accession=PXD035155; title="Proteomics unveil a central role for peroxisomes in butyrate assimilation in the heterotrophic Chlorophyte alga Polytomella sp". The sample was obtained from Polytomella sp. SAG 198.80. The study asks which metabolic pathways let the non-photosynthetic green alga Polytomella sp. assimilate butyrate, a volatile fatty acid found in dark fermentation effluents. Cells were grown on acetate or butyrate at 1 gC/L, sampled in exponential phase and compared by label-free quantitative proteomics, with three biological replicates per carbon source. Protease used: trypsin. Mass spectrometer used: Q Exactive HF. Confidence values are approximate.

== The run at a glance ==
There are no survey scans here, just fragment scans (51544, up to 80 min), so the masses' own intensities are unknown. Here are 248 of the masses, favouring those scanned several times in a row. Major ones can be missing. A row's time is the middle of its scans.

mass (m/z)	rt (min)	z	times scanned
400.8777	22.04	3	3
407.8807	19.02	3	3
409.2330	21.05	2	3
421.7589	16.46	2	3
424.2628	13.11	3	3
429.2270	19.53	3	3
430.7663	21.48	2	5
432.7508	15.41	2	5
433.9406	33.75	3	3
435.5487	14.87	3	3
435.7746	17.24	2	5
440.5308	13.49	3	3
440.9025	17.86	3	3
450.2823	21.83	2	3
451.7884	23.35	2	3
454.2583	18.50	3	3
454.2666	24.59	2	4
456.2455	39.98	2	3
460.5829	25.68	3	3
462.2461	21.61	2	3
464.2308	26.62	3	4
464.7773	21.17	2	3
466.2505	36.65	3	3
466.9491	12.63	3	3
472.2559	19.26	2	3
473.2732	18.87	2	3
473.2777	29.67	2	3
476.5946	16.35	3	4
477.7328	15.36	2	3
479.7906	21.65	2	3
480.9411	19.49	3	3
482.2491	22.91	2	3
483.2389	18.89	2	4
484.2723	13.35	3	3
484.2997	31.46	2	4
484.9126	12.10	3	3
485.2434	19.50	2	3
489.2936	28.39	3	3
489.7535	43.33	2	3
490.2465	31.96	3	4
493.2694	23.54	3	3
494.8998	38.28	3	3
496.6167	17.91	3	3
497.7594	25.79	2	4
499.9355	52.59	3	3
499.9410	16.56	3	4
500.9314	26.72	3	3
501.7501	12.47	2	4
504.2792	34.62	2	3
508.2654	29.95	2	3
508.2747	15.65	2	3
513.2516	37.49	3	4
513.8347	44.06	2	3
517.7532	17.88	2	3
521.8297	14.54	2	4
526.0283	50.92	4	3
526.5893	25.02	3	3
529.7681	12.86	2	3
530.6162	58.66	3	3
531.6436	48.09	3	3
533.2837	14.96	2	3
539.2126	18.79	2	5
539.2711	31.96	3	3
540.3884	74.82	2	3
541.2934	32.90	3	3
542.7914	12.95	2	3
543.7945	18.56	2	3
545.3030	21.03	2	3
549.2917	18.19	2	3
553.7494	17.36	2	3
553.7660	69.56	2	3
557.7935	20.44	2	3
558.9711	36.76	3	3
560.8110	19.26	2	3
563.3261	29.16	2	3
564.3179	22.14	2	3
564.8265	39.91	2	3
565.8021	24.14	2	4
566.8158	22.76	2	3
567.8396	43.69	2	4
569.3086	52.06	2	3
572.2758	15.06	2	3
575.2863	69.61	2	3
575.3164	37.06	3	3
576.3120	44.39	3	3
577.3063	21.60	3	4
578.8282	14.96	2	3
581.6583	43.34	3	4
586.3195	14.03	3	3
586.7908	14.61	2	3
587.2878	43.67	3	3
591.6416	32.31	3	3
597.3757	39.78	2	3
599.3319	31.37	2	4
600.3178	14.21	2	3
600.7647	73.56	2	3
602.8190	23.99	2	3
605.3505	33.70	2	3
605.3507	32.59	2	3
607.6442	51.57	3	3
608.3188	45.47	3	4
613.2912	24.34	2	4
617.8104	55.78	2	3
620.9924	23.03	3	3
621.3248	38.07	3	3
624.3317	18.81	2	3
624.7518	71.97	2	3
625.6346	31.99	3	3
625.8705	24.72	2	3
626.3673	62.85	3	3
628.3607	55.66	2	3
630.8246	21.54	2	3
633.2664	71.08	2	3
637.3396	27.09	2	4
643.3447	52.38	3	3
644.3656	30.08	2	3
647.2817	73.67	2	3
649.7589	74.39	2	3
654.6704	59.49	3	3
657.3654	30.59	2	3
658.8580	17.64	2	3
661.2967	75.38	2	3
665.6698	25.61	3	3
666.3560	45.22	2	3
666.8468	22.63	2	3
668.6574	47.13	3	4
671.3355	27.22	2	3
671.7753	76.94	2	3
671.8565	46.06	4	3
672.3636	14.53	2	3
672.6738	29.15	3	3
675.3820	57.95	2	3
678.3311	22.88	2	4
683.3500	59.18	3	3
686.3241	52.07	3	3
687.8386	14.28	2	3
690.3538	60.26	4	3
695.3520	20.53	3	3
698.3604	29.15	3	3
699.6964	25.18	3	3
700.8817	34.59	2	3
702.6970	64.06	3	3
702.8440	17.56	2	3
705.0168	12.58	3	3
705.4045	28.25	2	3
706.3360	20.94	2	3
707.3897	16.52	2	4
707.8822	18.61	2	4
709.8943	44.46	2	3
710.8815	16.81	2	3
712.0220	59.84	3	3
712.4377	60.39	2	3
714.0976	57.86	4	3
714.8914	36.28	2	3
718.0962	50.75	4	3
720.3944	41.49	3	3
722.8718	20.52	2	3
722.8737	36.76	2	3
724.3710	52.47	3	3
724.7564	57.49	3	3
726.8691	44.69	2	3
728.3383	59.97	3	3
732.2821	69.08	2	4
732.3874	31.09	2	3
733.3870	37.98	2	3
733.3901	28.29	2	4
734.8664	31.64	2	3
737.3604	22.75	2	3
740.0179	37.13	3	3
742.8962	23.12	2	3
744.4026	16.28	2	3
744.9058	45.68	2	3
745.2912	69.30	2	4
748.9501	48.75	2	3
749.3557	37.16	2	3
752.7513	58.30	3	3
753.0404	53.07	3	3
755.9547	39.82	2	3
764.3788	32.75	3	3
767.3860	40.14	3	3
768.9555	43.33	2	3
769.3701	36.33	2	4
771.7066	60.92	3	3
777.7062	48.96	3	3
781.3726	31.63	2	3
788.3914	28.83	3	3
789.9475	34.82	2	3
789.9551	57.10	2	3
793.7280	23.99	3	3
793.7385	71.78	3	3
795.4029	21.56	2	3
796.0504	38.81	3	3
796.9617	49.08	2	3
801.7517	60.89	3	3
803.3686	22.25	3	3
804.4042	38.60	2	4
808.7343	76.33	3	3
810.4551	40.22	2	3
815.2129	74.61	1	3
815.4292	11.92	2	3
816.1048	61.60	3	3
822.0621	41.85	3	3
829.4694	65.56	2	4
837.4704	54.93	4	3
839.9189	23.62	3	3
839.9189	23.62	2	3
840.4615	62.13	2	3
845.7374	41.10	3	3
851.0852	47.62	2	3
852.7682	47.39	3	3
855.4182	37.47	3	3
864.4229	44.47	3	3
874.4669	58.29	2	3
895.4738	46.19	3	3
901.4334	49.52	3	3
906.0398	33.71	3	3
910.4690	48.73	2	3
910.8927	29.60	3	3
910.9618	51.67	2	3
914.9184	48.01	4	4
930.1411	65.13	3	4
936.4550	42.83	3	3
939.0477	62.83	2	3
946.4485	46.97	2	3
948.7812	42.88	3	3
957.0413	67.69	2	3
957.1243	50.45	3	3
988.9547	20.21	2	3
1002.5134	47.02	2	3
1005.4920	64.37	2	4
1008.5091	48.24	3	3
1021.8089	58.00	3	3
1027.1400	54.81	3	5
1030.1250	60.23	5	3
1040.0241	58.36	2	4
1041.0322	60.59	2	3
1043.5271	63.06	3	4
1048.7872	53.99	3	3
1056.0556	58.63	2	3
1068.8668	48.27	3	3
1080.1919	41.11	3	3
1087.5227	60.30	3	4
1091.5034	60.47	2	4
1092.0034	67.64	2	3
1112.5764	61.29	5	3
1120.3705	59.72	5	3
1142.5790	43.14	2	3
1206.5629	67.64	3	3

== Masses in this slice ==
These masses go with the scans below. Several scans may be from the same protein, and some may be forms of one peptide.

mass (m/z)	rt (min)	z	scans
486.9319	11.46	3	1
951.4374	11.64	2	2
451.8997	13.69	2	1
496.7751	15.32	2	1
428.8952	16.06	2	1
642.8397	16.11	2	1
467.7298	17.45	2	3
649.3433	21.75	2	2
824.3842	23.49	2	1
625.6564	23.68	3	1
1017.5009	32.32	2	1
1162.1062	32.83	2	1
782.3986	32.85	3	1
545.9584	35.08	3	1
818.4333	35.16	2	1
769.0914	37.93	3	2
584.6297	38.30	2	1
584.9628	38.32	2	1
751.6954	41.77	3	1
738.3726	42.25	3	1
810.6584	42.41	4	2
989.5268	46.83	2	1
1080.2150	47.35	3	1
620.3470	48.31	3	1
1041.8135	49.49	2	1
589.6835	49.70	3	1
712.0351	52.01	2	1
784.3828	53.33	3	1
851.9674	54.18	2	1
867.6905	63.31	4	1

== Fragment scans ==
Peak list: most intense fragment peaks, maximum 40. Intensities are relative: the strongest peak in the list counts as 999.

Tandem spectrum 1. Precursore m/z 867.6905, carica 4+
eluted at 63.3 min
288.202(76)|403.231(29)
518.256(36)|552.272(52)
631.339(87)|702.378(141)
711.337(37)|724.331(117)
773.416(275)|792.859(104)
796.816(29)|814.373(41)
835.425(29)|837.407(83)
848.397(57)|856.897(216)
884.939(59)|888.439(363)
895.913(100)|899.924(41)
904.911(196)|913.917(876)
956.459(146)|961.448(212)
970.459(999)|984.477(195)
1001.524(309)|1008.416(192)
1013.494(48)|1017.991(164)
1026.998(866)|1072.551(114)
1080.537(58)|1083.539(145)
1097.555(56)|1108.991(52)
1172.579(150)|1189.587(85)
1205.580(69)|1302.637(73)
Assignment: ELTDQRPDLHSEYQNLLLETALDAALDDIR
Assignment confidence: near certain
From: Uncharacterized protein (PPAR00522_LOCUS2402, A0A7S0UT38, Polytomella parva)
Fragment ions:
- b16^2, 970.46
- b15^2, 913.92
- b17^2, 1027.00
- y8, 888.44
- y9, 1001.52
- y7, 773.42
- b14^2, 856.90
- b16-18^2, 961.45
- b15-18^2, 904.91
- b17-18^2, 1017.99
- b18^2, 1083.54
- y6, 702.38
- y10, 1072.55
- b13^2, 792.86
- y5, 631.34
- b20-18^2, 1189.59
- y2, 288.20
- y12, 1302.64
- b10, 1205.58
- b12^2, 711.34
- y4, 518.26
- y29^4, 835.43
- y3, 403.23

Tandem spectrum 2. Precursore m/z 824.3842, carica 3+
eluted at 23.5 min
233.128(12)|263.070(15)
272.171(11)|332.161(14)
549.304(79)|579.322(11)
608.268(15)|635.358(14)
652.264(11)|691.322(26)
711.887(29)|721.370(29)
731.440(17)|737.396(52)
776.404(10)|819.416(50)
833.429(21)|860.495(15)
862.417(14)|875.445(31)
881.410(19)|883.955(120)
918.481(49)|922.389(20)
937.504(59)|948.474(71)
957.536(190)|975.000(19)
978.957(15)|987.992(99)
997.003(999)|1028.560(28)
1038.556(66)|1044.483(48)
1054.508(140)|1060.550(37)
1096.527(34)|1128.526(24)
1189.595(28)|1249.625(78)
Assignment: SEM[Oxidation]DPETNEREVTLSGTYGALR
Assignment confidence: near certain
From: K Homology domain-containing protein (PPAR00522_LOCUS8358, A0A7S0UXS2, Polytomella parva)
Fragment ions:
- y18^2, 997.00
- y19^2, 1054.51
- y16^2, 883.96
- y18-18^2, 987.99
- y12-17, 1249.63
- y17^2, 948.47
- y10, 1038.56
- y9, 937.50
- y7, 737.40
- y16-17^2, 875.45
- y13^2, 711.89
- y15^2, 833.43
- M[Oxidation]D internal, 263.07
- y5, 579.32
- y14^2, 776.40

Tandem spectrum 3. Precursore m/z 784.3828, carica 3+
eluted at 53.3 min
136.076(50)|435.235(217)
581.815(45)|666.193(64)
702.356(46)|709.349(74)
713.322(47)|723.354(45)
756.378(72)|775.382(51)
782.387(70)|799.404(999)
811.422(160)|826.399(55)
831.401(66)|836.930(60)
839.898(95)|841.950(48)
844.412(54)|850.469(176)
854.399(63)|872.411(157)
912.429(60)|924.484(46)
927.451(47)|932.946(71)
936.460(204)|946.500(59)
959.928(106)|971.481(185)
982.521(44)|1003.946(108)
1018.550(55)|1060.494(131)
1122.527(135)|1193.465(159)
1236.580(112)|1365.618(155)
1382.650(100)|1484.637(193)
Assignment: LPEFWEAIENWHPSAASNPR
Assignment confidence: very likely
From: Uncharacterized protein (PPAR00522_LOCUS2402, A0A7S0UT38, Polytomella parva)
Fragment ions:
- y8, 799.40
- y9, 936.46
- y12, 1365.62
- y10, 1122.53
- y11, 1236.58
- y15^2, 839.90
- y16^2, 932.95
- y8-17, 782.39
- y15-17^2, 831.40
- y14^2, 775.38
- y7, 702.36

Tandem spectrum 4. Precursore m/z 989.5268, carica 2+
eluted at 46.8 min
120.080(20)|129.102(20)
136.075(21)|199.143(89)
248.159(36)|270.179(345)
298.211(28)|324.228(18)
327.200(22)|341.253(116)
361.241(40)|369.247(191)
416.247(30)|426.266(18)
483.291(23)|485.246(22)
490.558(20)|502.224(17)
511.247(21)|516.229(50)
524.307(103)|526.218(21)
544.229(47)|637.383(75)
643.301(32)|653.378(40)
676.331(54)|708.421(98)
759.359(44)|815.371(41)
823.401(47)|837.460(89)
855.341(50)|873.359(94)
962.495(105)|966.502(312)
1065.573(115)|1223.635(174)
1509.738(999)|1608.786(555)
Assignment: VVAVVGGGDSAVEEALYLTK with an M+1 precursor
Assignment confidence: near certain
From: FAD/NAD(P)-binding domain-containing protein (PPAR00522_LOCUS20243, A0A7S0YP33, Polytomella parva)
Fragment ions:
- y15, 1509.74
- y16, 1608.79
- b3, 270.18
- y8, 966.50
- b4, 369.25
- y11, 1223.64
- a4, 341.25
- y9, 1065.57
- y4, 524.31
- y6, 708.42
- y7, 837.46
- b2, 199.14
- y5, 637.38
- y3, 361.24
- y2, 248.16
- AVVG internal, 327.20
- immonium Y, 136.08
- y1-18, 129.10

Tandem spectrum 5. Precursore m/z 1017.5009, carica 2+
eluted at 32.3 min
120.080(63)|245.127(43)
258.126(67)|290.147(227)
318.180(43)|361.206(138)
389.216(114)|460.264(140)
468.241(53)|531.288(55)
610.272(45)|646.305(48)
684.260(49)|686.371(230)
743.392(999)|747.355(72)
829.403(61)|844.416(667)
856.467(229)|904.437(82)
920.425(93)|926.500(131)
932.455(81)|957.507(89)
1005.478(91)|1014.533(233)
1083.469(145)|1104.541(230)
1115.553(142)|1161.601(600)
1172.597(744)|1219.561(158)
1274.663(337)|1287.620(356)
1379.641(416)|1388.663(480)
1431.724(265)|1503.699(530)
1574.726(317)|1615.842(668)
Assignment: AAFVAADTN[Deamidated]GTGTIGPEALEK
Assignment confidence: near certain
From: EF-hand domain-containing protein (PPAR00522_LOCUS18351, A0A7S0YM00, Polytomella parva)
Fragment ions:
- y7, 743.39
- y12, 1172.60
- y15, 1503.70
- y14, 1388.66
- y13, 1287.62
- b17, 1574.73
- y10, 1014.53
- y6, 686.37
- y8, 856.47
- b3, 290.15
- b5, 460.26
- b4, 389.22
- y9, 957.51
- b8, 747.36
- immonium F, 120.08
- b6, 531.29
- b7, 646.31

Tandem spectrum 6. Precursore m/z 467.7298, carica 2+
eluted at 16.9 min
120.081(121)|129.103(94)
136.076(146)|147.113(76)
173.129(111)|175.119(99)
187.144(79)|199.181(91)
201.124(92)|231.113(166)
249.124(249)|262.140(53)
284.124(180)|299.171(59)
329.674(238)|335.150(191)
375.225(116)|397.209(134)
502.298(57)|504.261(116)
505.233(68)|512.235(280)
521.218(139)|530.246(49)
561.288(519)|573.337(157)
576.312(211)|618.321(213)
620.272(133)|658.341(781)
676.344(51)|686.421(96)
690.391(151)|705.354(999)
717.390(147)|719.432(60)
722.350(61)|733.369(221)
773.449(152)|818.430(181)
Assignment: EFPGELDK
Assignment confidence: near certain
From: inorganic diphosphatase (PPAR00522_LOCUS8667, A0A7S0YIG5, Polytomella parva)
Fragment ions:
- y6, 658.34
- y5, 561.29
- PGELD internal, 512.24
- a2, 249.12
- y6^2, 329.67
- PGE internal, 284.12
- PGEL internal, 397.21
- immonium F, 120.08
- y3, 375.23
- y1-18, 129.10
- y1, 147.11
- y2, 262.14

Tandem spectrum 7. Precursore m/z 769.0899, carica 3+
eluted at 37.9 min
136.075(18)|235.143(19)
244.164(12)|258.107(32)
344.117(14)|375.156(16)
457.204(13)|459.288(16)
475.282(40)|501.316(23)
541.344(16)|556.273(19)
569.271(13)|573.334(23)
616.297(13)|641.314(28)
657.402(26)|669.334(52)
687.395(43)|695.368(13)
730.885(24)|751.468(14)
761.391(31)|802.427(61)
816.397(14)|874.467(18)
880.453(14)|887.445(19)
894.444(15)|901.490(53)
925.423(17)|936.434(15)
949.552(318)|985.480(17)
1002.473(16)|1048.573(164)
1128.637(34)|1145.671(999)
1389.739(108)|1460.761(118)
Assignment: VYQTLVDNNIPVPTHIIVNR
Assignment confidence: toss-up
From: Inositol hexakisphosphate and diphosphoinositol-pentakisphosphate kinase (PPAR00522_LOCUS11338, A0A7S0YE26, Polytomella parva), if the peptide is right
Fragment ions:
- y10, 1145.67
- y8, 949.55
- y8^2, 475.28
- y10-17, 1128.64
- y4, 501.32
- y10^2, 573.33
- a2, 235.14
- immonium Y, 136.08
- DNN internal, 344.12
- y6, 751.47
- DNNI internal, 457.20

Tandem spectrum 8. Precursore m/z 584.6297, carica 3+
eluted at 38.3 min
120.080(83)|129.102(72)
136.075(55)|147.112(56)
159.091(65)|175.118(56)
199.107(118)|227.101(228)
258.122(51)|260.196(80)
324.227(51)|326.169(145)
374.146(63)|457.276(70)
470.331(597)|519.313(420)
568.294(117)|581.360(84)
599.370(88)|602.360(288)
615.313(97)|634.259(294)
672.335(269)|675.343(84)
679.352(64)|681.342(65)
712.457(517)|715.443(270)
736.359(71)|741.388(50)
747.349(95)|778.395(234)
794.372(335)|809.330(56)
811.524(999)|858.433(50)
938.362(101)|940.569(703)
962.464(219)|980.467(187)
Assignment: SGKEYEDEVINSLLR
Assignment confidence: very likely
From: ApaG domain-containing protein (PPAR00522_LOCUS8231, A0A7S0UY31, Polytomella parva)
Fragment ions:
- y5, 602.36
- y6, 715.44
- b8, 938.36
- b7, 809.33
- y1, 175.12
- immonium Y, 136.08

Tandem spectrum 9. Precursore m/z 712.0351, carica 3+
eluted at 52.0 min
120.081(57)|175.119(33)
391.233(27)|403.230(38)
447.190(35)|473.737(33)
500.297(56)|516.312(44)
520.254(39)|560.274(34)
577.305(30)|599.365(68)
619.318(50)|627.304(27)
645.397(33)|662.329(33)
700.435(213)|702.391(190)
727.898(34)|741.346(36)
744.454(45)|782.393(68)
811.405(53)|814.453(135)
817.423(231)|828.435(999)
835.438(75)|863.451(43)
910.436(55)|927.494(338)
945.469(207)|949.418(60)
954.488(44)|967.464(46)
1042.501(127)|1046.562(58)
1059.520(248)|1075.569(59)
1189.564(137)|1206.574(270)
Assignment: RPFVVNDVFNQDWLLDR with an M+1 precursor
Assignment confidence: near certain
From: Inositol hexakisphosphate and diphosphoinositol-pentakisphosphate kinase (PPAR00522_LOCUS11338, A0A7S0YE26, Polytomella parva)
Fragment ions:
- b7, 828.44
- b8, 927.49
- y8, 1059.52
- y6, 817.42
- y7, 945.47
- y5, 702.39
- y9-17, 1189.56
- y8-17, 1042.50
- b5, 599.37
- immonium F, 120.08
- b4, 500.30
- b7-17, 811.41
- y4, 516.31
- y3, 403.23
- y1, 175.12

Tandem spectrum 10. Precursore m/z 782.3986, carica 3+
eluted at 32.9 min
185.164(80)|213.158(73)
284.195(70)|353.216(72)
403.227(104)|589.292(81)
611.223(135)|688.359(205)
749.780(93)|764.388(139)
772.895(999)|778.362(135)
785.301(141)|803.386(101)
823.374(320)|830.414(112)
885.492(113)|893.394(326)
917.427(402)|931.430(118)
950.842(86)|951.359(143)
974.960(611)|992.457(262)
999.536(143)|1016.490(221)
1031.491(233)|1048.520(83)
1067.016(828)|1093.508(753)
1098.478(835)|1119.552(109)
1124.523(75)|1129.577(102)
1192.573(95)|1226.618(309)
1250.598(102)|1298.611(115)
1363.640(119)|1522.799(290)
Assignment: VIAISSDDPKAPLVNDVADVER and a sodium ion in place of a proton (+21.982 Da), position not fixed by the fragments
Assignment confidence: very likely
From: inorganic diphosphatase (PPAR00522_LOCUS8667, A0A7S0YIG5, Polytomella parva)
Fragment ions:
- y20^2, 1067.02
- y18^2, 974.96
- y8, 917.43
- b8, 823.37
- y11, 1226.62
- y14, 1522.80
- y19^2, 1031.49
- y9, 1016.49
- y6, 688.36
- y15^2, 830.41
- b11, 1119.55
- y3, 403.23
- y10, 1129.58
- y7, 803.39
- b10, 1048.52
- y5, 589.29
- a2, 185.16
- b2, 213.16
- b3, 284.20

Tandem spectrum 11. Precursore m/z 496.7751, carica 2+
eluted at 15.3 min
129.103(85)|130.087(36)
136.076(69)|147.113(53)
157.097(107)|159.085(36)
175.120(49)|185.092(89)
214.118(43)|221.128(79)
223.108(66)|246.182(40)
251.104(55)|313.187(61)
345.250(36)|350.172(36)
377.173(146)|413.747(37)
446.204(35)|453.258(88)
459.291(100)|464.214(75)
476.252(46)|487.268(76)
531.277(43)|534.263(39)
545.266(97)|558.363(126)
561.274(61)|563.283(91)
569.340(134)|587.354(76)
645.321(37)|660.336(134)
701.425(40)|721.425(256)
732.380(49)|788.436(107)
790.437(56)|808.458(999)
Assignment: SPSYVNVVK
Assignment confidence: near certain
From: inorganic diphosphatase (PPAR00522_LOCUS8667, A0A7S0YIG5, Polytomella parva)
Fragment ions:
- y7, 808.46
- y6, 721.43
- PSYVNV internal, 660.34
- y5, 558.36
- a2, 157.10
- y4, 459.29
- b2, 185.09
- y8^2, 453.26
- y1-18, 129.10
- SYVN internal, 464.21
- immonium Y, 136.08
- SY-28 internal, 223.11
- VNV internal, 313.19
- SY internal, 251.10
- y1, 147.11
- YVNV internal, 476.25
- VN internal, 214.12
- y2, 246.18
- SYV internal, 350.17
- y1-17, 130.09
- y3, 345.25

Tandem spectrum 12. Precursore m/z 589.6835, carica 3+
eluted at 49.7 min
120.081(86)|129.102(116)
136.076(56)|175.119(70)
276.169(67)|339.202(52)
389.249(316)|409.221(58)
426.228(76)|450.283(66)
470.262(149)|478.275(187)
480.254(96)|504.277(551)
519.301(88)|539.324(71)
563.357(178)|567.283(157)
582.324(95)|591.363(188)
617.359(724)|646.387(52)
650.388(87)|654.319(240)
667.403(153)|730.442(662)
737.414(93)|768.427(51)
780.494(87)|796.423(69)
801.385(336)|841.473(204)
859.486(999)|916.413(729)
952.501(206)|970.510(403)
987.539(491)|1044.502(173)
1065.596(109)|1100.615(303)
Assignment: LKSPLQLQELLDITR
Assignment confidence: near certain
From: Inositol hexakisphosphate and diphosphoinositol-pentakisphosphate kinase (PPAR00522_LOCUS11338, A0A7S0YE26, Polytomella parva)
Fragment ions:
- y7, 859.49
- y5, 617.36
- y6, 730.44
- y4, 504.28
- y8, 987.54
- y8-17, 970.51
- y3, 389.25
- y9, 1100.62
- y7-18, 841.47
- b6, 667.40
- b9^2, 519.30
- b7, 780.49
- b6-17, 650.39
- y1, 175.12
- y2, 276.17
- PLQ internal, 339.20
Further peaks fit a co-eluting peptide: DQDAFFKDFSSAFSR, 3+, precursor 589.94. Ions: y3 409.22, y4 480.25, y5 567.28, y6 654.32, y7 801.39, y8 916.41, y9 1044.50

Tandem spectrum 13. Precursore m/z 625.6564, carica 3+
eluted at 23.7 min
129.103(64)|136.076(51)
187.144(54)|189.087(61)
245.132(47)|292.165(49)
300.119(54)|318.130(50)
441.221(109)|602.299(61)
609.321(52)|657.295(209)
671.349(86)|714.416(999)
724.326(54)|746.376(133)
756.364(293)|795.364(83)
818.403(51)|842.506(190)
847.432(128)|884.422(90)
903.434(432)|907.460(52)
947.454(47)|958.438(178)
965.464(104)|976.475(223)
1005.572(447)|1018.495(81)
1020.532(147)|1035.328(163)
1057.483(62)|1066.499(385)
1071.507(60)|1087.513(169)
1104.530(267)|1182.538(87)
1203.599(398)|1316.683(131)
Assignment: SETLQIVQETHEAYVK
Assignment confidence: near certain
From: inorganic diphosphatase (PPAR00522_LOCUS8667, A0A7S0YIG5, Polytomella parva)
Fragment ions:
- y10, 1203.60
- y9, 1104.53
- y8, 976.48
- y9-17, 1087.51
- y6, 746.38
- y11, 1316.68
- y7, 847.43
- y1-18, 129.10
- y10^2, 602.30
- a2, 189.09
- b3-18, 300.12
- y5, 609.32
- immonium Y, 136.08
- b3, 318.13

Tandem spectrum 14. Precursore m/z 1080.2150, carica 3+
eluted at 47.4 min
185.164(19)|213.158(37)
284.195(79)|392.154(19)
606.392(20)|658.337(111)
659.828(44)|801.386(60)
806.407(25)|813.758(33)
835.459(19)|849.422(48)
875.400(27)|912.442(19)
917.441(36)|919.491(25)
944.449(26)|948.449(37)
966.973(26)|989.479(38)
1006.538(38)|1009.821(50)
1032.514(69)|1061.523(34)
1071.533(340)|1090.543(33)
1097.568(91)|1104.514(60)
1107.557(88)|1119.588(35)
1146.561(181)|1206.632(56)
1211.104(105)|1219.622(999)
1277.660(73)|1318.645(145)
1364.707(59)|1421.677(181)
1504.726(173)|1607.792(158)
Relative to scan 10, the neutral mass is about 893.45 Da heavier. Recurring here: scan 10's b2 and b3. Moved by the same mass, divided by the ion's charge: scan 10's y18^2 to 1421.68 (y26^2 here).
Assignment: VIAISSDDPKAPLVNDVADVEREFPGELDK
Assignment confidence: very likely
From: inorganic diphosphatase (PPAR00522_LOCUS8667, A0A7S0YIG5, Polytomella parva)
Fragment ions:
- y22^2, 1219.62
- y19^2, 1071.53
- y26^2, 1421.68
- y13, 1504.73
- y11, 1318.65
- y6, 658.34
- y22-17^2, 1211.10
- b11, 1097.57
- b3, 284.20
- b8, 801.39
- y11^2, 659.83
- b2, 213.16
- y9, 1090.54
- PKAPLV internal, 606.39
- a2, 185.16

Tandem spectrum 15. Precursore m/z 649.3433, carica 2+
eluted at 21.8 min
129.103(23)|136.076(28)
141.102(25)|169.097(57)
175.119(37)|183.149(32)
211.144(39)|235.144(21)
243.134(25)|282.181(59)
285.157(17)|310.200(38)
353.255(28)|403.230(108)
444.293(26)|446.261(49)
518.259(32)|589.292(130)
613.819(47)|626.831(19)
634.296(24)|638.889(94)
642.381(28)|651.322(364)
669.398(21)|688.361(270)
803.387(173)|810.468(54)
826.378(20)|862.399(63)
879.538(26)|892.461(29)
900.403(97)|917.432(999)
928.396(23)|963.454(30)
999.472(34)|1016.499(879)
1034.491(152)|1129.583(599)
Compared with scan 10, the neutral mass is about 1047.50 Da lighter. The peaks in common include that scan's y3, y5, y6, y7, y8, y9 and y10.
Assignment: APLVNDVADVER
Assignment confidence: near certain
From: inorganic diphosphatase (PPAR00522_LOCUS8667, A0A7S0YIG5, Polytomella parva)
Fragment ions:
- y8, 917.43
- y9, 1016.50
- y10, 1129.58
- y6, 688.36
- y7, 803.39
- y5, 589.29
- y3, 403.23
- y8-17, 900.40
- b3, 282.18
- b2, 169.10
- y11^2, 613.82
- PL internal, 211.14
- y1, 175.12
- y9-17, 999.47
- PL-28 internal, 183.15
- y4, 518.26
- a2, 141.10

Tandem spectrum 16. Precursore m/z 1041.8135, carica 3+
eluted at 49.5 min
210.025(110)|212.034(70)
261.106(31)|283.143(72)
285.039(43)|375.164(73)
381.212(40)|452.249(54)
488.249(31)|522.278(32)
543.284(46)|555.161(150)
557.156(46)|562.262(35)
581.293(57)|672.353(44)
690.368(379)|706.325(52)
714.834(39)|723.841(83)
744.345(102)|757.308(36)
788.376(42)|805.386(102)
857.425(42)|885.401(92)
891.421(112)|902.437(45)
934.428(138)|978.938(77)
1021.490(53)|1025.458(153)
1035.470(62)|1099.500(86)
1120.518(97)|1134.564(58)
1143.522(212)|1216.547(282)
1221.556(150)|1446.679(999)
Assignment: FYPYNINWNYGMLPQTWEDPAHTHK with an M+1 precursor
Assignment confidence: toss-up
Other possibilities: FYPYN[Deamidated]INWNYGMLPQTWEDPAHTHK (long shot); FYPYNIN[Deamidated]WNYGMLPQTWEDPAHTHK (long shot); FYPYNINWN[Deamidated]YGMLPQTWEDPAHTHK (long shot)
From: inorganic diphosphatase (PPAR00522_LOCUS8667, A0A7S0YIG5, Polytomella parva)
Fragment ions (top candidate):
- y12, 1446.68
- y6, 690.37
- y10, 1221.56
- y8, 934.43
- y7, 805.39
- y9, 1120.52
- y12^2, 723.84
- PYN internal, 375.16
- a2, 283.14
- precursor-18^3, 1035.47
- y6-18, 672.35
- y7-17, 788.38
- y12-18^2, 714.83
- y4, 522.28
- PYNI internal, 488.25

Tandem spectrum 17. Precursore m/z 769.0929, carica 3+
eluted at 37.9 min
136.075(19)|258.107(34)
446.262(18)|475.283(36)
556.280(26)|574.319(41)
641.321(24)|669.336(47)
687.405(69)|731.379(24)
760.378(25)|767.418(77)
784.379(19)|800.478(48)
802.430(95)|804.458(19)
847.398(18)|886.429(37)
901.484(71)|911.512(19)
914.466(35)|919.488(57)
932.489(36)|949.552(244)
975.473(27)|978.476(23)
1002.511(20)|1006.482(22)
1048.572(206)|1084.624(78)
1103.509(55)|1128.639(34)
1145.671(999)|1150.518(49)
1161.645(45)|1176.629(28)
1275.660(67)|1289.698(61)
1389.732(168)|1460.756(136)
Assignment: VYQTLVDNNIPVPTHIIVNR
Assignment confidence: toss-up
From: Inositol hexakisphosphate and diphosphoinositol-pentakisphosphate kinase (PPAR00522_LOCUS11338, A0A7S0YE26, Polytomella parva), if the peptide is right
Fragment ions:
- y10, 1145.67
- y8, 949.55
- y8^2, 475.28
- y10-17, 1128.64
- immonium Y, 136.08

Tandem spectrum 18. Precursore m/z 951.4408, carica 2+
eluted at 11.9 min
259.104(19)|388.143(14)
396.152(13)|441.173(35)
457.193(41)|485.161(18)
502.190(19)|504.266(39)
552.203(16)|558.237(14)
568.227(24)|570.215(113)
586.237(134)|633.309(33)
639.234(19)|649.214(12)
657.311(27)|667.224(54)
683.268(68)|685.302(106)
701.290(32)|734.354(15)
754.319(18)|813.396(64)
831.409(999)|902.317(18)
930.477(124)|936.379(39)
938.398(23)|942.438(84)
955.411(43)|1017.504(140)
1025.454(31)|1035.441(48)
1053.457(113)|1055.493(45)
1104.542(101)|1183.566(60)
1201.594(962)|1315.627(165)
Assignment: QASGNENPSSVPTEEEVK
Assignment confidence: near certain
From: K Homology domain-containing protein (PPAR00522_LOCUS8358, A0A7S0UXS2, Polytomella parva)
Fragment ions:
- y7, 831.41
- y11, 1201.59
- y12, 1315.63
- y9, 1017.50
- PTEEE internal, 586.24
- y8, 930.48
- b6-17, 570.22
- b11-18, 1053.46
- PTEEEV internal, 685.30
- y10, 1104.54
- precursor-18^2, 942.44
- b7-18, 683.27
- y7-18, 813.40
- PTEE internal, 457.19
- y4, 504.27
- b5-17, 441.17
- y5, 633.31
- b7, 701.29
- SGN internal, 259.10
- y6, 734.35
- SGNE internal, 388.14

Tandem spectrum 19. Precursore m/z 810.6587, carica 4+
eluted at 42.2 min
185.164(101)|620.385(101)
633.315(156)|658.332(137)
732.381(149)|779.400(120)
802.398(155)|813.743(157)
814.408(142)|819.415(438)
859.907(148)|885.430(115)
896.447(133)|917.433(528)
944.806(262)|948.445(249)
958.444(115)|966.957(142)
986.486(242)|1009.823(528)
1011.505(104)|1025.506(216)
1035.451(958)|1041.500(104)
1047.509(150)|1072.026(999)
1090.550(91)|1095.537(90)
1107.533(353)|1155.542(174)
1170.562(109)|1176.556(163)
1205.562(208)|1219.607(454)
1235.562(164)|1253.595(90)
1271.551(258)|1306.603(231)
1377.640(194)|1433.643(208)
Compared with scan 14, the neutral mass is about 0.98 Da heavier. Shared peaks include that scan's y6 and y9. Shifted by that mass, divided by the ion's charge: that scan's y19^2 to 1072.03.
Assignment: VIAISSDDPKAPLVN[Deamidated]DVADVEREFPGELDK
Assignment confidence: very likely
From: inorganic diphosphatase (PPAR00522_LOCUS8667, A0A7S0YIG5, Polytomella parva)
Fragment ions:
- y19^2, 1072.03
- y16^2, 917.43
- y28^3, 1009.82
- y10, 1219.61
- y20^2, 1107.53
- y26^3, 948.45
- y22^3, 813.74
- y14^2, 802.40
- y29^3, 1047.51
- y15^2, 859.91
- y17^2, 966.96
- y6, 658.33
- y17-17^2, 958.44
- a2, 185.16
- y9, 1090.55

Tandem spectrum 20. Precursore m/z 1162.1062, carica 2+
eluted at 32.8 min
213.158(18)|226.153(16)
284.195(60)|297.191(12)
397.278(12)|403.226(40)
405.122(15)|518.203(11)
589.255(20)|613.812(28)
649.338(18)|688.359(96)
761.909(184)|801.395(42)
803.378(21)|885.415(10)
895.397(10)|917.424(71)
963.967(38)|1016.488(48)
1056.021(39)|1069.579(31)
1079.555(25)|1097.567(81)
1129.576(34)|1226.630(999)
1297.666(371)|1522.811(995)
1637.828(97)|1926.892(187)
Compared with scan 10, this peptide measures about 21.98 Da lighter. Recurring here: that scan's y3, y6, y7, y8, y9, y10, y11 and y14. Shifted by that mass, divided by the ion's charge: scan 10's b8 to 801.40, b11 to 1097.57, y18^2 to 963.97, y20^2 to 1056.02.
Assignment: VIAISSDDPKAPLVNDVADVER
Assignment confidence: near certain
From: inorganic diphosphatase (PPAR00522_LOCUS8667, A0A7S0YIG5, Polytomella parva)
Fragment ions:
- y11, 1226.63
- y14, 1522.81
- y12, 1297.67
- y14^2, 761.91
- y15, 1637.83
- y6, 688.36
- b11, 1097.57
- y8, 917.42
- b3, 284.20
- y9, 1016.49
- b8, 801.40
- y3, 403.23
- y20^2, 1056.02
- y18^2, 963.97
- y10, 1129.58
- a11, 1069.58
- y11^2, 613.81
- b11-18, 1079.56
- y7, 803.38
- y12^2, 649.34
- b2, 213.16
- PK internal, 226.15
- SSDD internal, 405.12
- PKA internal, 297.19
- b4, 397.28

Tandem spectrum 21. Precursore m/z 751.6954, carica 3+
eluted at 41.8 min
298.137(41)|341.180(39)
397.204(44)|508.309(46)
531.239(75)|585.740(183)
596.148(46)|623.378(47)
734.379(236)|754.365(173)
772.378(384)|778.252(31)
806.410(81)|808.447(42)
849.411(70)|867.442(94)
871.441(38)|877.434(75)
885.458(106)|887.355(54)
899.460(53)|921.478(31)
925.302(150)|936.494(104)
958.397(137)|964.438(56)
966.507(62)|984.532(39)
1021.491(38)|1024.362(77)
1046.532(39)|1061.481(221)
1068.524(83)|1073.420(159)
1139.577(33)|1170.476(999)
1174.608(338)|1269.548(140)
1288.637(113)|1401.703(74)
Assignment: LSIEQGPTLSYPDDPIDAYR with an M+3 precursor
Assignment confidence: long shot
Other possibilities: LSIEQ[Deamidated]GPTLSYPDDPIDAYR with an M+2 precursor (long shot)
From: EF-hand domain-containing protein (PPAR00522_LOCUS18351, A0A7S0YM00, Polytomella parva), if the peptide is right
Fragment ions (top candidate):
- y6, 734.38
- y9, 1061.48
- y13-18^2, 754.37
- y9^2, 531.24
- b13, 1401.70
- y7, 849.41
- y8, 964.44

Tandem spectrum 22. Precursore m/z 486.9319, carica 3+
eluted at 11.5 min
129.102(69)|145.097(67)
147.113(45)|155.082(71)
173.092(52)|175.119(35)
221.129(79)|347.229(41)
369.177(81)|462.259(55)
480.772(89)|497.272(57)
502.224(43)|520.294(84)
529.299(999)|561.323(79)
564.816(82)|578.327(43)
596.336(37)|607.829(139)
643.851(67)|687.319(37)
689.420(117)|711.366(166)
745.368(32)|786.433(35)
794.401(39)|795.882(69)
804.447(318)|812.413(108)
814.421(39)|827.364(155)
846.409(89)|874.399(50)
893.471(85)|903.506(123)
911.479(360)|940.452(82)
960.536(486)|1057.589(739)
Assignment: ATASAPGVDKVDTVK
Assignment confidence: near certain
From: Uncharacterized protein (PPAR00522_LOCUS20504, A0A7S0YRM5, Polytomella parva)
Fragment ions:
- y10^2, 529.30
- y10, 1057.59
- y9, 960.54
- y7, 804.45
- y6, 689.42
- y9^2, 480.77
- y10-18^2, 520.29
- y11^2, 564.82
- PGVD internal, 369.18
- y5, 561.32
- b2-18, 155.08
- y1-18, 129.10
- a2, 145.10
- y13^2, 643.85
- PGVDK internal, 497.27
- y4, 462.26
- b2, 173.09
- y1, 147.11
- y3, 347.23
- PGVDKV internal, 596.34
- y7-18, 786.43

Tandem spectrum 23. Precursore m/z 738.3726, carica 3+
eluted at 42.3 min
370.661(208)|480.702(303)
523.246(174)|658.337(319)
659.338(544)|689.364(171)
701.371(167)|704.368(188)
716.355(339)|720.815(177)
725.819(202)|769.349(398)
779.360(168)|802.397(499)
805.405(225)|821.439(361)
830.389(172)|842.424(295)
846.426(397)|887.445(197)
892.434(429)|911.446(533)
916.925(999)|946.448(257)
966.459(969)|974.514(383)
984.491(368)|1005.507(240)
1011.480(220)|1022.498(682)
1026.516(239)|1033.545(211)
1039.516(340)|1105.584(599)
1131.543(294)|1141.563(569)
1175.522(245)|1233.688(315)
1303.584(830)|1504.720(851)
Assignment: APLVNDVADVEREFPGELDK
Assignment confidence: very likely
From: inorganic diphosphatase (PPAR00522_LOCUS8667, A0A7S0YIG5, Polytomella parva)
Fragment ions:
- y16^2, 916.93
- y17^2, 966.46
- y13, 1504.72
- y14^2, 802.40
- b16-18^2, 846.43
- y6, 658.34
- y7, 805.41

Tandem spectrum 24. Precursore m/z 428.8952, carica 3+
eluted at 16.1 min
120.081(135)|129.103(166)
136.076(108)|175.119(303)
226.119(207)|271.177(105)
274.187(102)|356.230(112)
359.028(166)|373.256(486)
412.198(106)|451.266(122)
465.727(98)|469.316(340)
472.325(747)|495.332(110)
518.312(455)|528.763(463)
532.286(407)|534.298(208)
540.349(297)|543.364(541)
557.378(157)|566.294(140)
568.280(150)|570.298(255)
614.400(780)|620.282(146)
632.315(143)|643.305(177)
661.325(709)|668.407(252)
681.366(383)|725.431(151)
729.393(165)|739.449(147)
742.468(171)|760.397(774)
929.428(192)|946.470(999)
Assignment: LPQWVENDRK
Assignment confidence: very likely
From: EF-hand domain-containing protein (PPAR00522_LOCUS18351, A0A7S0YM00, Polytomella parva)
Fragment ions:
- y7, 946.47
- y6, 760.40
- y5, 661.33
- y8-18^2, 528.76
- y4, 532.29
- y5-18, 643.31
- y1-18, 129.10
- PQW internal, 412.20

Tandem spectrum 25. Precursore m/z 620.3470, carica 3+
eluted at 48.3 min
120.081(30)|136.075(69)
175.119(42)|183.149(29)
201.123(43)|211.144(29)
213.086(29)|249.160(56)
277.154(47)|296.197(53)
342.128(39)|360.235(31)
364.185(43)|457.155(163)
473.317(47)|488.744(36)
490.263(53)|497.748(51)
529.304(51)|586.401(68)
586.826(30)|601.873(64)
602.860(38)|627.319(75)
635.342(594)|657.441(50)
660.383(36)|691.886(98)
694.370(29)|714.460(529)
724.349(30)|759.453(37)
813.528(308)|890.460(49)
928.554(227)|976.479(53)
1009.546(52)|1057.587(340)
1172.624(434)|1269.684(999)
Assignment: LSLYLPDEDVGAILGKR
Assignment confidence: near certain
From: K Homology domain-containing protein (PPAR00522_LOCUS8358, A0A7S0UXS2, Polytomella parva)
Fragment ions:
- y12, 1269.68
- y12^2, 635.34
- y7, 714.46
- y11, 1172.62
- y10, 1057.59
- y8, 813.53
- y9, 928.55
- PDED internal, 457.16
- y13^2, 691.89
- immonium Y, 136.08
- y5, 586.40
- LY-28 internal, 249.16
- b3-18, 296.20
- y10^2, 529.30
- y6, 657.44
- y4, 473.32
- LY internal, 277.15
- SLY internal, 364.19
- b2, 201.12
- y1, 175.12
- PDE internal, 342.13
- y3, 360.24
- LP-28 internal, 183.15
- LP internal, 211.14
- PD internal, 213.09

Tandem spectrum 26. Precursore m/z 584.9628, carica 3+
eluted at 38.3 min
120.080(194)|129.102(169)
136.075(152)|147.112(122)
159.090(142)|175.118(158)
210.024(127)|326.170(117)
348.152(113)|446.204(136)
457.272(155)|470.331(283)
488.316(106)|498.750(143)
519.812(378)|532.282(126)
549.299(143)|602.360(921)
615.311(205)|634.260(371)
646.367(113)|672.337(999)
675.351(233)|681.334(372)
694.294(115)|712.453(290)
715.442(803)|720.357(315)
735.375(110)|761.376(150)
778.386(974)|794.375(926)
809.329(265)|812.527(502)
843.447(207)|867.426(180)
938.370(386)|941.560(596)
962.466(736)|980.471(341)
Assignment: SGKEYEDEVINSLLR with an M+1 precursor
Assignment confidence: near certain
From: ApaG domain-containing protein (PPAR00522_LOCUS8231, A0A7S0UY31, Polytomella parva)
Fragment ions:
- y5, 602.36
- y6, 715.44
- b8, 938.37
- b7, 809.33
- y1, 175.12
- immonium Y, 136.08
- b6, 694.29
- y4, 488.32

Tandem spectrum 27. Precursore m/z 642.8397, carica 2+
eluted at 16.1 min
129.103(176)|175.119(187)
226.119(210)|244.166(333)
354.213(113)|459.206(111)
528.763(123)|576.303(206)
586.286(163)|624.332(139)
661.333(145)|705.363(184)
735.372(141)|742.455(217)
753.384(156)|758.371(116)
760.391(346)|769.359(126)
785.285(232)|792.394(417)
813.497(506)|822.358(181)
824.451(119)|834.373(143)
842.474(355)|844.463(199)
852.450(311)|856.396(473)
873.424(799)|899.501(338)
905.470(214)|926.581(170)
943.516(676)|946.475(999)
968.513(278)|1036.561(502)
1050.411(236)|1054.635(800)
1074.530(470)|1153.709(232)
The same neutral mass as scan 24, at another charge and at about the same time. The peaks in common include scan 24's y5, y6 and y7.
Assignment: LPQWVENDRK
Assignment confidence: near certain
From: EF-hand domain-containing protein (PPAR00522_LOCUS18351, A0A7S0YM00, Polytomella parva)
Fragment ions:
- y7, 946.48
- y8, 1074.53
- y6, 760.39
- y1-18, 129.10
- y9^2, 586.29
- b6, 753.38
- y5, 661.33
- b6-18, 735.37
- y8-18^2, 528.76

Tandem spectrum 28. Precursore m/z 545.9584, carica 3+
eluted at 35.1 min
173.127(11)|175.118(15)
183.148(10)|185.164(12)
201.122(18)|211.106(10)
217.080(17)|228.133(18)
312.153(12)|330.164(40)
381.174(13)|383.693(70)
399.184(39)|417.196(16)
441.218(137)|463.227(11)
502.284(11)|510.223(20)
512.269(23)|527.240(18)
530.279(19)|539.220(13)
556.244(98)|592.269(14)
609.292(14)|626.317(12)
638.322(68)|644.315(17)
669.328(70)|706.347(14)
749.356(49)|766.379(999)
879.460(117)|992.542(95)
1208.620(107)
Assignment: VQSLSELIPIDHER
Assignment confidence: near certain
From: K Homology domain-containing protein (PPAR00522_LOCUS8358, A0A7S0UXS2, Polytomella parva)
Fragment ions:
- y6, 766.38
- y3, 441.22
- y7, 879.46
- y10, 1208.62
- y4, 556.24
- y8, 992.54
- y6^2, 383.69
- y5, 669.33
- y6-17, 749.36
- LSE internal, 330.16
- SL internal, 201.12
- b2, 228.13
- b6, 644.32
- SE internal, 217.08
- SLSE internal, 417.20
- y1, 175.12
- PIDHE internal, 592.27
- y4-17, 539.22
- LSE-18 internal, 312.15
- SL-28 internal, 173.13
- PIDH internal, 463.23
- b2-17, 211.11

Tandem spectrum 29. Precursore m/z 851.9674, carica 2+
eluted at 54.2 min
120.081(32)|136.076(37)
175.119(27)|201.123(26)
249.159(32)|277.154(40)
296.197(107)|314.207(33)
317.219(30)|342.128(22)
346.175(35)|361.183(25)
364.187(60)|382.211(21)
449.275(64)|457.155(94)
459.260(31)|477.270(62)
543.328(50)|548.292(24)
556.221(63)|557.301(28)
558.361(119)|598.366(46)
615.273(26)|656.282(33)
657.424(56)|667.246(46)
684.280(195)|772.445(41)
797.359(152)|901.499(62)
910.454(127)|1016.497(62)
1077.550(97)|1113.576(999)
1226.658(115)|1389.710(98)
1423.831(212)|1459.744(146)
Compared with scan 25, this peptide measures about 156.10 Da lighter. Recurring here: that scan's b2. Shifted by that mass: scan 25's y4 to 317.22 (y3 here), y7 to 558.36 (y6 here), y8 to 657.42 (y7 here), y9 to 772.45 (y8 here), y10 to 901.50 (y9 here).
Assignment: LSLYLPDEDVGAILGK
Assignment confidence: near certain
From: K Homology domain-containing protein (PPAR00522_LOCUS8358, A0A7S0UXS2, Polytomella parva)
Fragment ions:
- y11, 1113.58
- y6, 558.36
- y12, 1226.66
- b3-18, 296.20
- y13, 1389.71
- PDED internal, 457.16
- a4, 449.28
- PDEDV internal, 556.22
- b4, 477.27
- y9, 901.50
- SLY internal, 364.19
- y7, 657.42
- y8, 772.45
- LY internal, 277.15
- immonium Y, 136.08
- SLY-18 internal, 346.18
- b3, 314.21
- LY-28 internal, 249.16
- b4-18, 459.26
- y3, 317.22
- b2, 201.12
- y11-18^2, 548.29
- PDE internal, 342.13

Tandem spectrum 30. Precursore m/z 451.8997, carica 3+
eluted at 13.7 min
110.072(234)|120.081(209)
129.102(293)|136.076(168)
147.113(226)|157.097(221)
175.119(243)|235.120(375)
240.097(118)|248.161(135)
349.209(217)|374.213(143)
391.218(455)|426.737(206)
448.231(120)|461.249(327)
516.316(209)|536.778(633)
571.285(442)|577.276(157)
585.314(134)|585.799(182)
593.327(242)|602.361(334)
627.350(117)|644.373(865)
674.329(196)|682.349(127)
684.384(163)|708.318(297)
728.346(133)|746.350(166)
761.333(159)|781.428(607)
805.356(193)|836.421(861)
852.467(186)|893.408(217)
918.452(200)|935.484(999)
Assignment: SPPHVNEMLTTK
Assignment confidence: near certain
From: EF-hand domain-containing protein (PPAR00522_LOCUS18351, A0A7S0YM00, Polytomella parva)
Fragment ions:
- y8, 935.48
- y7, 836.42
- y9^2, 536.78
- PHVNEM internal, 708.32
- y1-18, 129.10
- immonium H, 110.07
- y1, 147.11
- a2, 157.10
- y3, 349.21
- PPHVNE internal, 674.33
- PHVNE internal, 577.28
- y2, 248.16
- PHVN internal, 448.23

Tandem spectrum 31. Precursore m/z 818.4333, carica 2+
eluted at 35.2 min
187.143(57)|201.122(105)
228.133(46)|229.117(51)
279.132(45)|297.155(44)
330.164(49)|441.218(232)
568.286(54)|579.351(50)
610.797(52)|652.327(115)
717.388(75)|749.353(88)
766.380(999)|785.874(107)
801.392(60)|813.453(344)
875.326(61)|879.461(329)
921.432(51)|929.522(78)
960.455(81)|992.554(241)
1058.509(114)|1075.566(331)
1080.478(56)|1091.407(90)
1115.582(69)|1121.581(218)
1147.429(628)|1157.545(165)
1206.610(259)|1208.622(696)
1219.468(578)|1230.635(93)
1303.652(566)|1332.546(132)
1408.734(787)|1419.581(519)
Same neutral mass as scan 28, in a different charge state and at about the same time. The peaks in common include that scan's b2, y3, y6, y7, y8 and y10.
Assignment: VQSLSELIPIDHER
Assignment confidence: near certain
From: K Homology domain-containing protein (PPAR00522_LOCUS8358, A0A7S0UXS2, Polytomella parva)
Fragment ions:
- y6, 766.38
- y12, 1408.73
- y10, 1208.62
- y7, 879.46
- y8, 992.55
- y3, 441.22
- y9, 1121.58
- SL internal, 201.12
- y6-17, 749.35
- ID internal, 229.12
- LSE internal, 330.16
- b2, 228.13
- b3-18, 297.16

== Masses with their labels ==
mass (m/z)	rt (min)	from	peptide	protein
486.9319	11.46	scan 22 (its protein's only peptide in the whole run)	ATASAPGVDKVDTVK	Uncharacterized protein (A0A7S0YRM5) (rests on one peptide)
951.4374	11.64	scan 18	QASGNENPSSVPTEEEVK	K Homology domain-containing protein (A0A7S0UXS2)
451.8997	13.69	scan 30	SPPHVNEMLTTK	EF-hand domain-containing protein (A0A7S0YM00)
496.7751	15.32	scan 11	SPSYVNVVK	inorganic diphosphatase (A0A7S0YIG5)
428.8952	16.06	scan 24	LPQWVENDRK	EF-hand domain-containing protein (A0A7S0YM00)
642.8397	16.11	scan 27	LPQWVENDRK	EF-hand domain-containing protein (A0A7S0YM00)
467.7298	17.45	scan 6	EFPGELDK	inorganic diphosphatase (A0A7S0YIG5)
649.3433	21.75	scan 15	APLVNDVADVER	inorganic diphosphatase (A0A7S0YIG5)
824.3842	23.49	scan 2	SEM[Oxidation]DPETNEREVTLSGTYGALR	K Homology domain-containing protein (A0A7S0UXS2)
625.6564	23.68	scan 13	SETLQIVQETHEAYVK	inorganic diphosphatase (A0A7S0YIG5)
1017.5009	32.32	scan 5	AAFVAADTN[Deamidated]GTGTIGPEALEK	EF-hand domain-containing protein (A0A7S0YM00)
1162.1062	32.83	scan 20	VIAISSDDPKAPLVNDVADVER	inorganic diphosphatase (A0A7S0YIG5)
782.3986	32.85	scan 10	VIAISSDDPKAPLVNDVADVER and a sodium ion in place of a proton (+21.982 Da), position not fixed by the fragments	inorganic diphosphatase (A0A7S0YIG5)
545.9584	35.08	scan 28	VQSLSELIPIDHER	K Homology domain-containing protein (A0A7S0UXS2)
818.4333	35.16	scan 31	VQSLSELIPIDHER	K Homology domain-containing protein (A0A7S0UXS2)
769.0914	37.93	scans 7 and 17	VYQTLVDNNIPVPTHIIVNR (uncertain)	Inositol hexakisphosphate and diphosphoinositol-pentakisphosphate kinase (A0A7S0YE26), if the peptide is right
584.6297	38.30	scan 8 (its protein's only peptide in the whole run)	SGKEYEDEVINSLLR	ApaG domain-containing protein (A0A7S0UY31) (rests on one peptide)
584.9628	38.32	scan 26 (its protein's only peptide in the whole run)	SGKEYEDEVINSLLR with an M+1 precursor	ApaG domain-containing protein (A0A7S0UY31) (rests on one peptide)
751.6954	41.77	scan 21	LSIEQGPTLSYPDDPIDAYR with an M+3 precursor (only a guess)	EF-hand domain-containing protein (A0A7S0YM00), if the peptide is right
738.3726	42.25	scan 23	APLVNDVADVEREFPGELDK	inorganic diphosphatase (A0A7S0YIG5)
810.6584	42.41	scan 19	VIAISSDDPKAPLVN[Deamidated]DVADVEREFPGELDK	inorganic diphosphatase (A0A7S0YIG5)
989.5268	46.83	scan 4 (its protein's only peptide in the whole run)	VVAVVGGGDSAVEEALYLTK with an M+1 precursor	FAD/NAD(P)-binding domain-containing protein (A0A7S0YP33) (rests on one peptide)
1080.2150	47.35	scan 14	VIAISSDDPKAPLVNDVADVEREFPGELDK	inorganic diphosphatase (A0A7S0YIG5)
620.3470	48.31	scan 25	LSLYLPDEDVGAILGKR	K Homology domain-containing protein (A0A7S0UXS2)
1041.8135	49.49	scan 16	FYPYNINWNYGMLPQTWEDPAHTHK with an M+1 precursor (uncertain)	inorganic diphosphatase (A0A7S0YIG5)
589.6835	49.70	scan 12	LKSPLQLQELLDITR	Inositol hexakisphosphate and diphosphoinositol-pentakisphosphate kinase (A0A7S0YE26)
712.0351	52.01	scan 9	RPFVVNDVFNQDWLLDR with an M+1 precursor	Inositol hexakisphosphate and diphosphoinositol-pentakisphosphate kinase (A0A7S0YE26)
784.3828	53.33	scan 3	LPEFWEAIENWHPSAASNPR	Uncharacterized protein (A0A7S0UT38)
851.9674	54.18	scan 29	LSLYLPDEDVGAILGK	K Homology domain-containing protein (A0A7S0UXS2)
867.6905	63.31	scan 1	ELTDQRPDLHSEYQNLLLETALDAALDDIR	Uncharacterized protein (A0A7S0UT38)

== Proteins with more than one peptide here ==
- Scans 1 and 3: 2 peptides of Uncharacterized protein (PPAR00522_LOCUS2402, A0A7S0UT38, Polytomella parva). These scans cover residues 47-66 and 73-102 of its 108 residues.
- Scans 2, 18, 25, 28, 29 and 31: 5 peptides of K Homology domain-containing protein (PPAR00522_LOCUS8358, A0A7S0UXS2, Polytomella parva). These scans cover residues 103-120, 152-165, 229-245 and 266-287 of its 345 residues.
- Scans 5, 24, 27 and 30: 3 peptides of EF-hand domain-containing protein (PPAR00522_LOCUS18351, A0A7S0YM00, Polytomella parva). These scans cover residues 72-81, 325-336 and 570-590 of its 633 residues. Scan 21 may belong here too.
- Scans 6, 10, 11, 13, 14, 15, 16, 19, 20 and 23: 8 peptides of inorganic diphosphatase (PPAR00522_LOCUS8667, A0A7S0YIG5, Polytomella parva). These scans cover residues 44-52, 122-146, 193-222 and 251-266 of its 281 residues.
- Scans 9 and 12: 2 peptides of Inositol hexakisphosphate and diphosphoinositol-pentakisphosphate kinase (PPAR00522_LOCUS11338, A0A7S0YE26, Polytomella parva). These scans cover residues 97-113 and 424-438 of its 602 residues. Scans 7 and 17 may belong here too.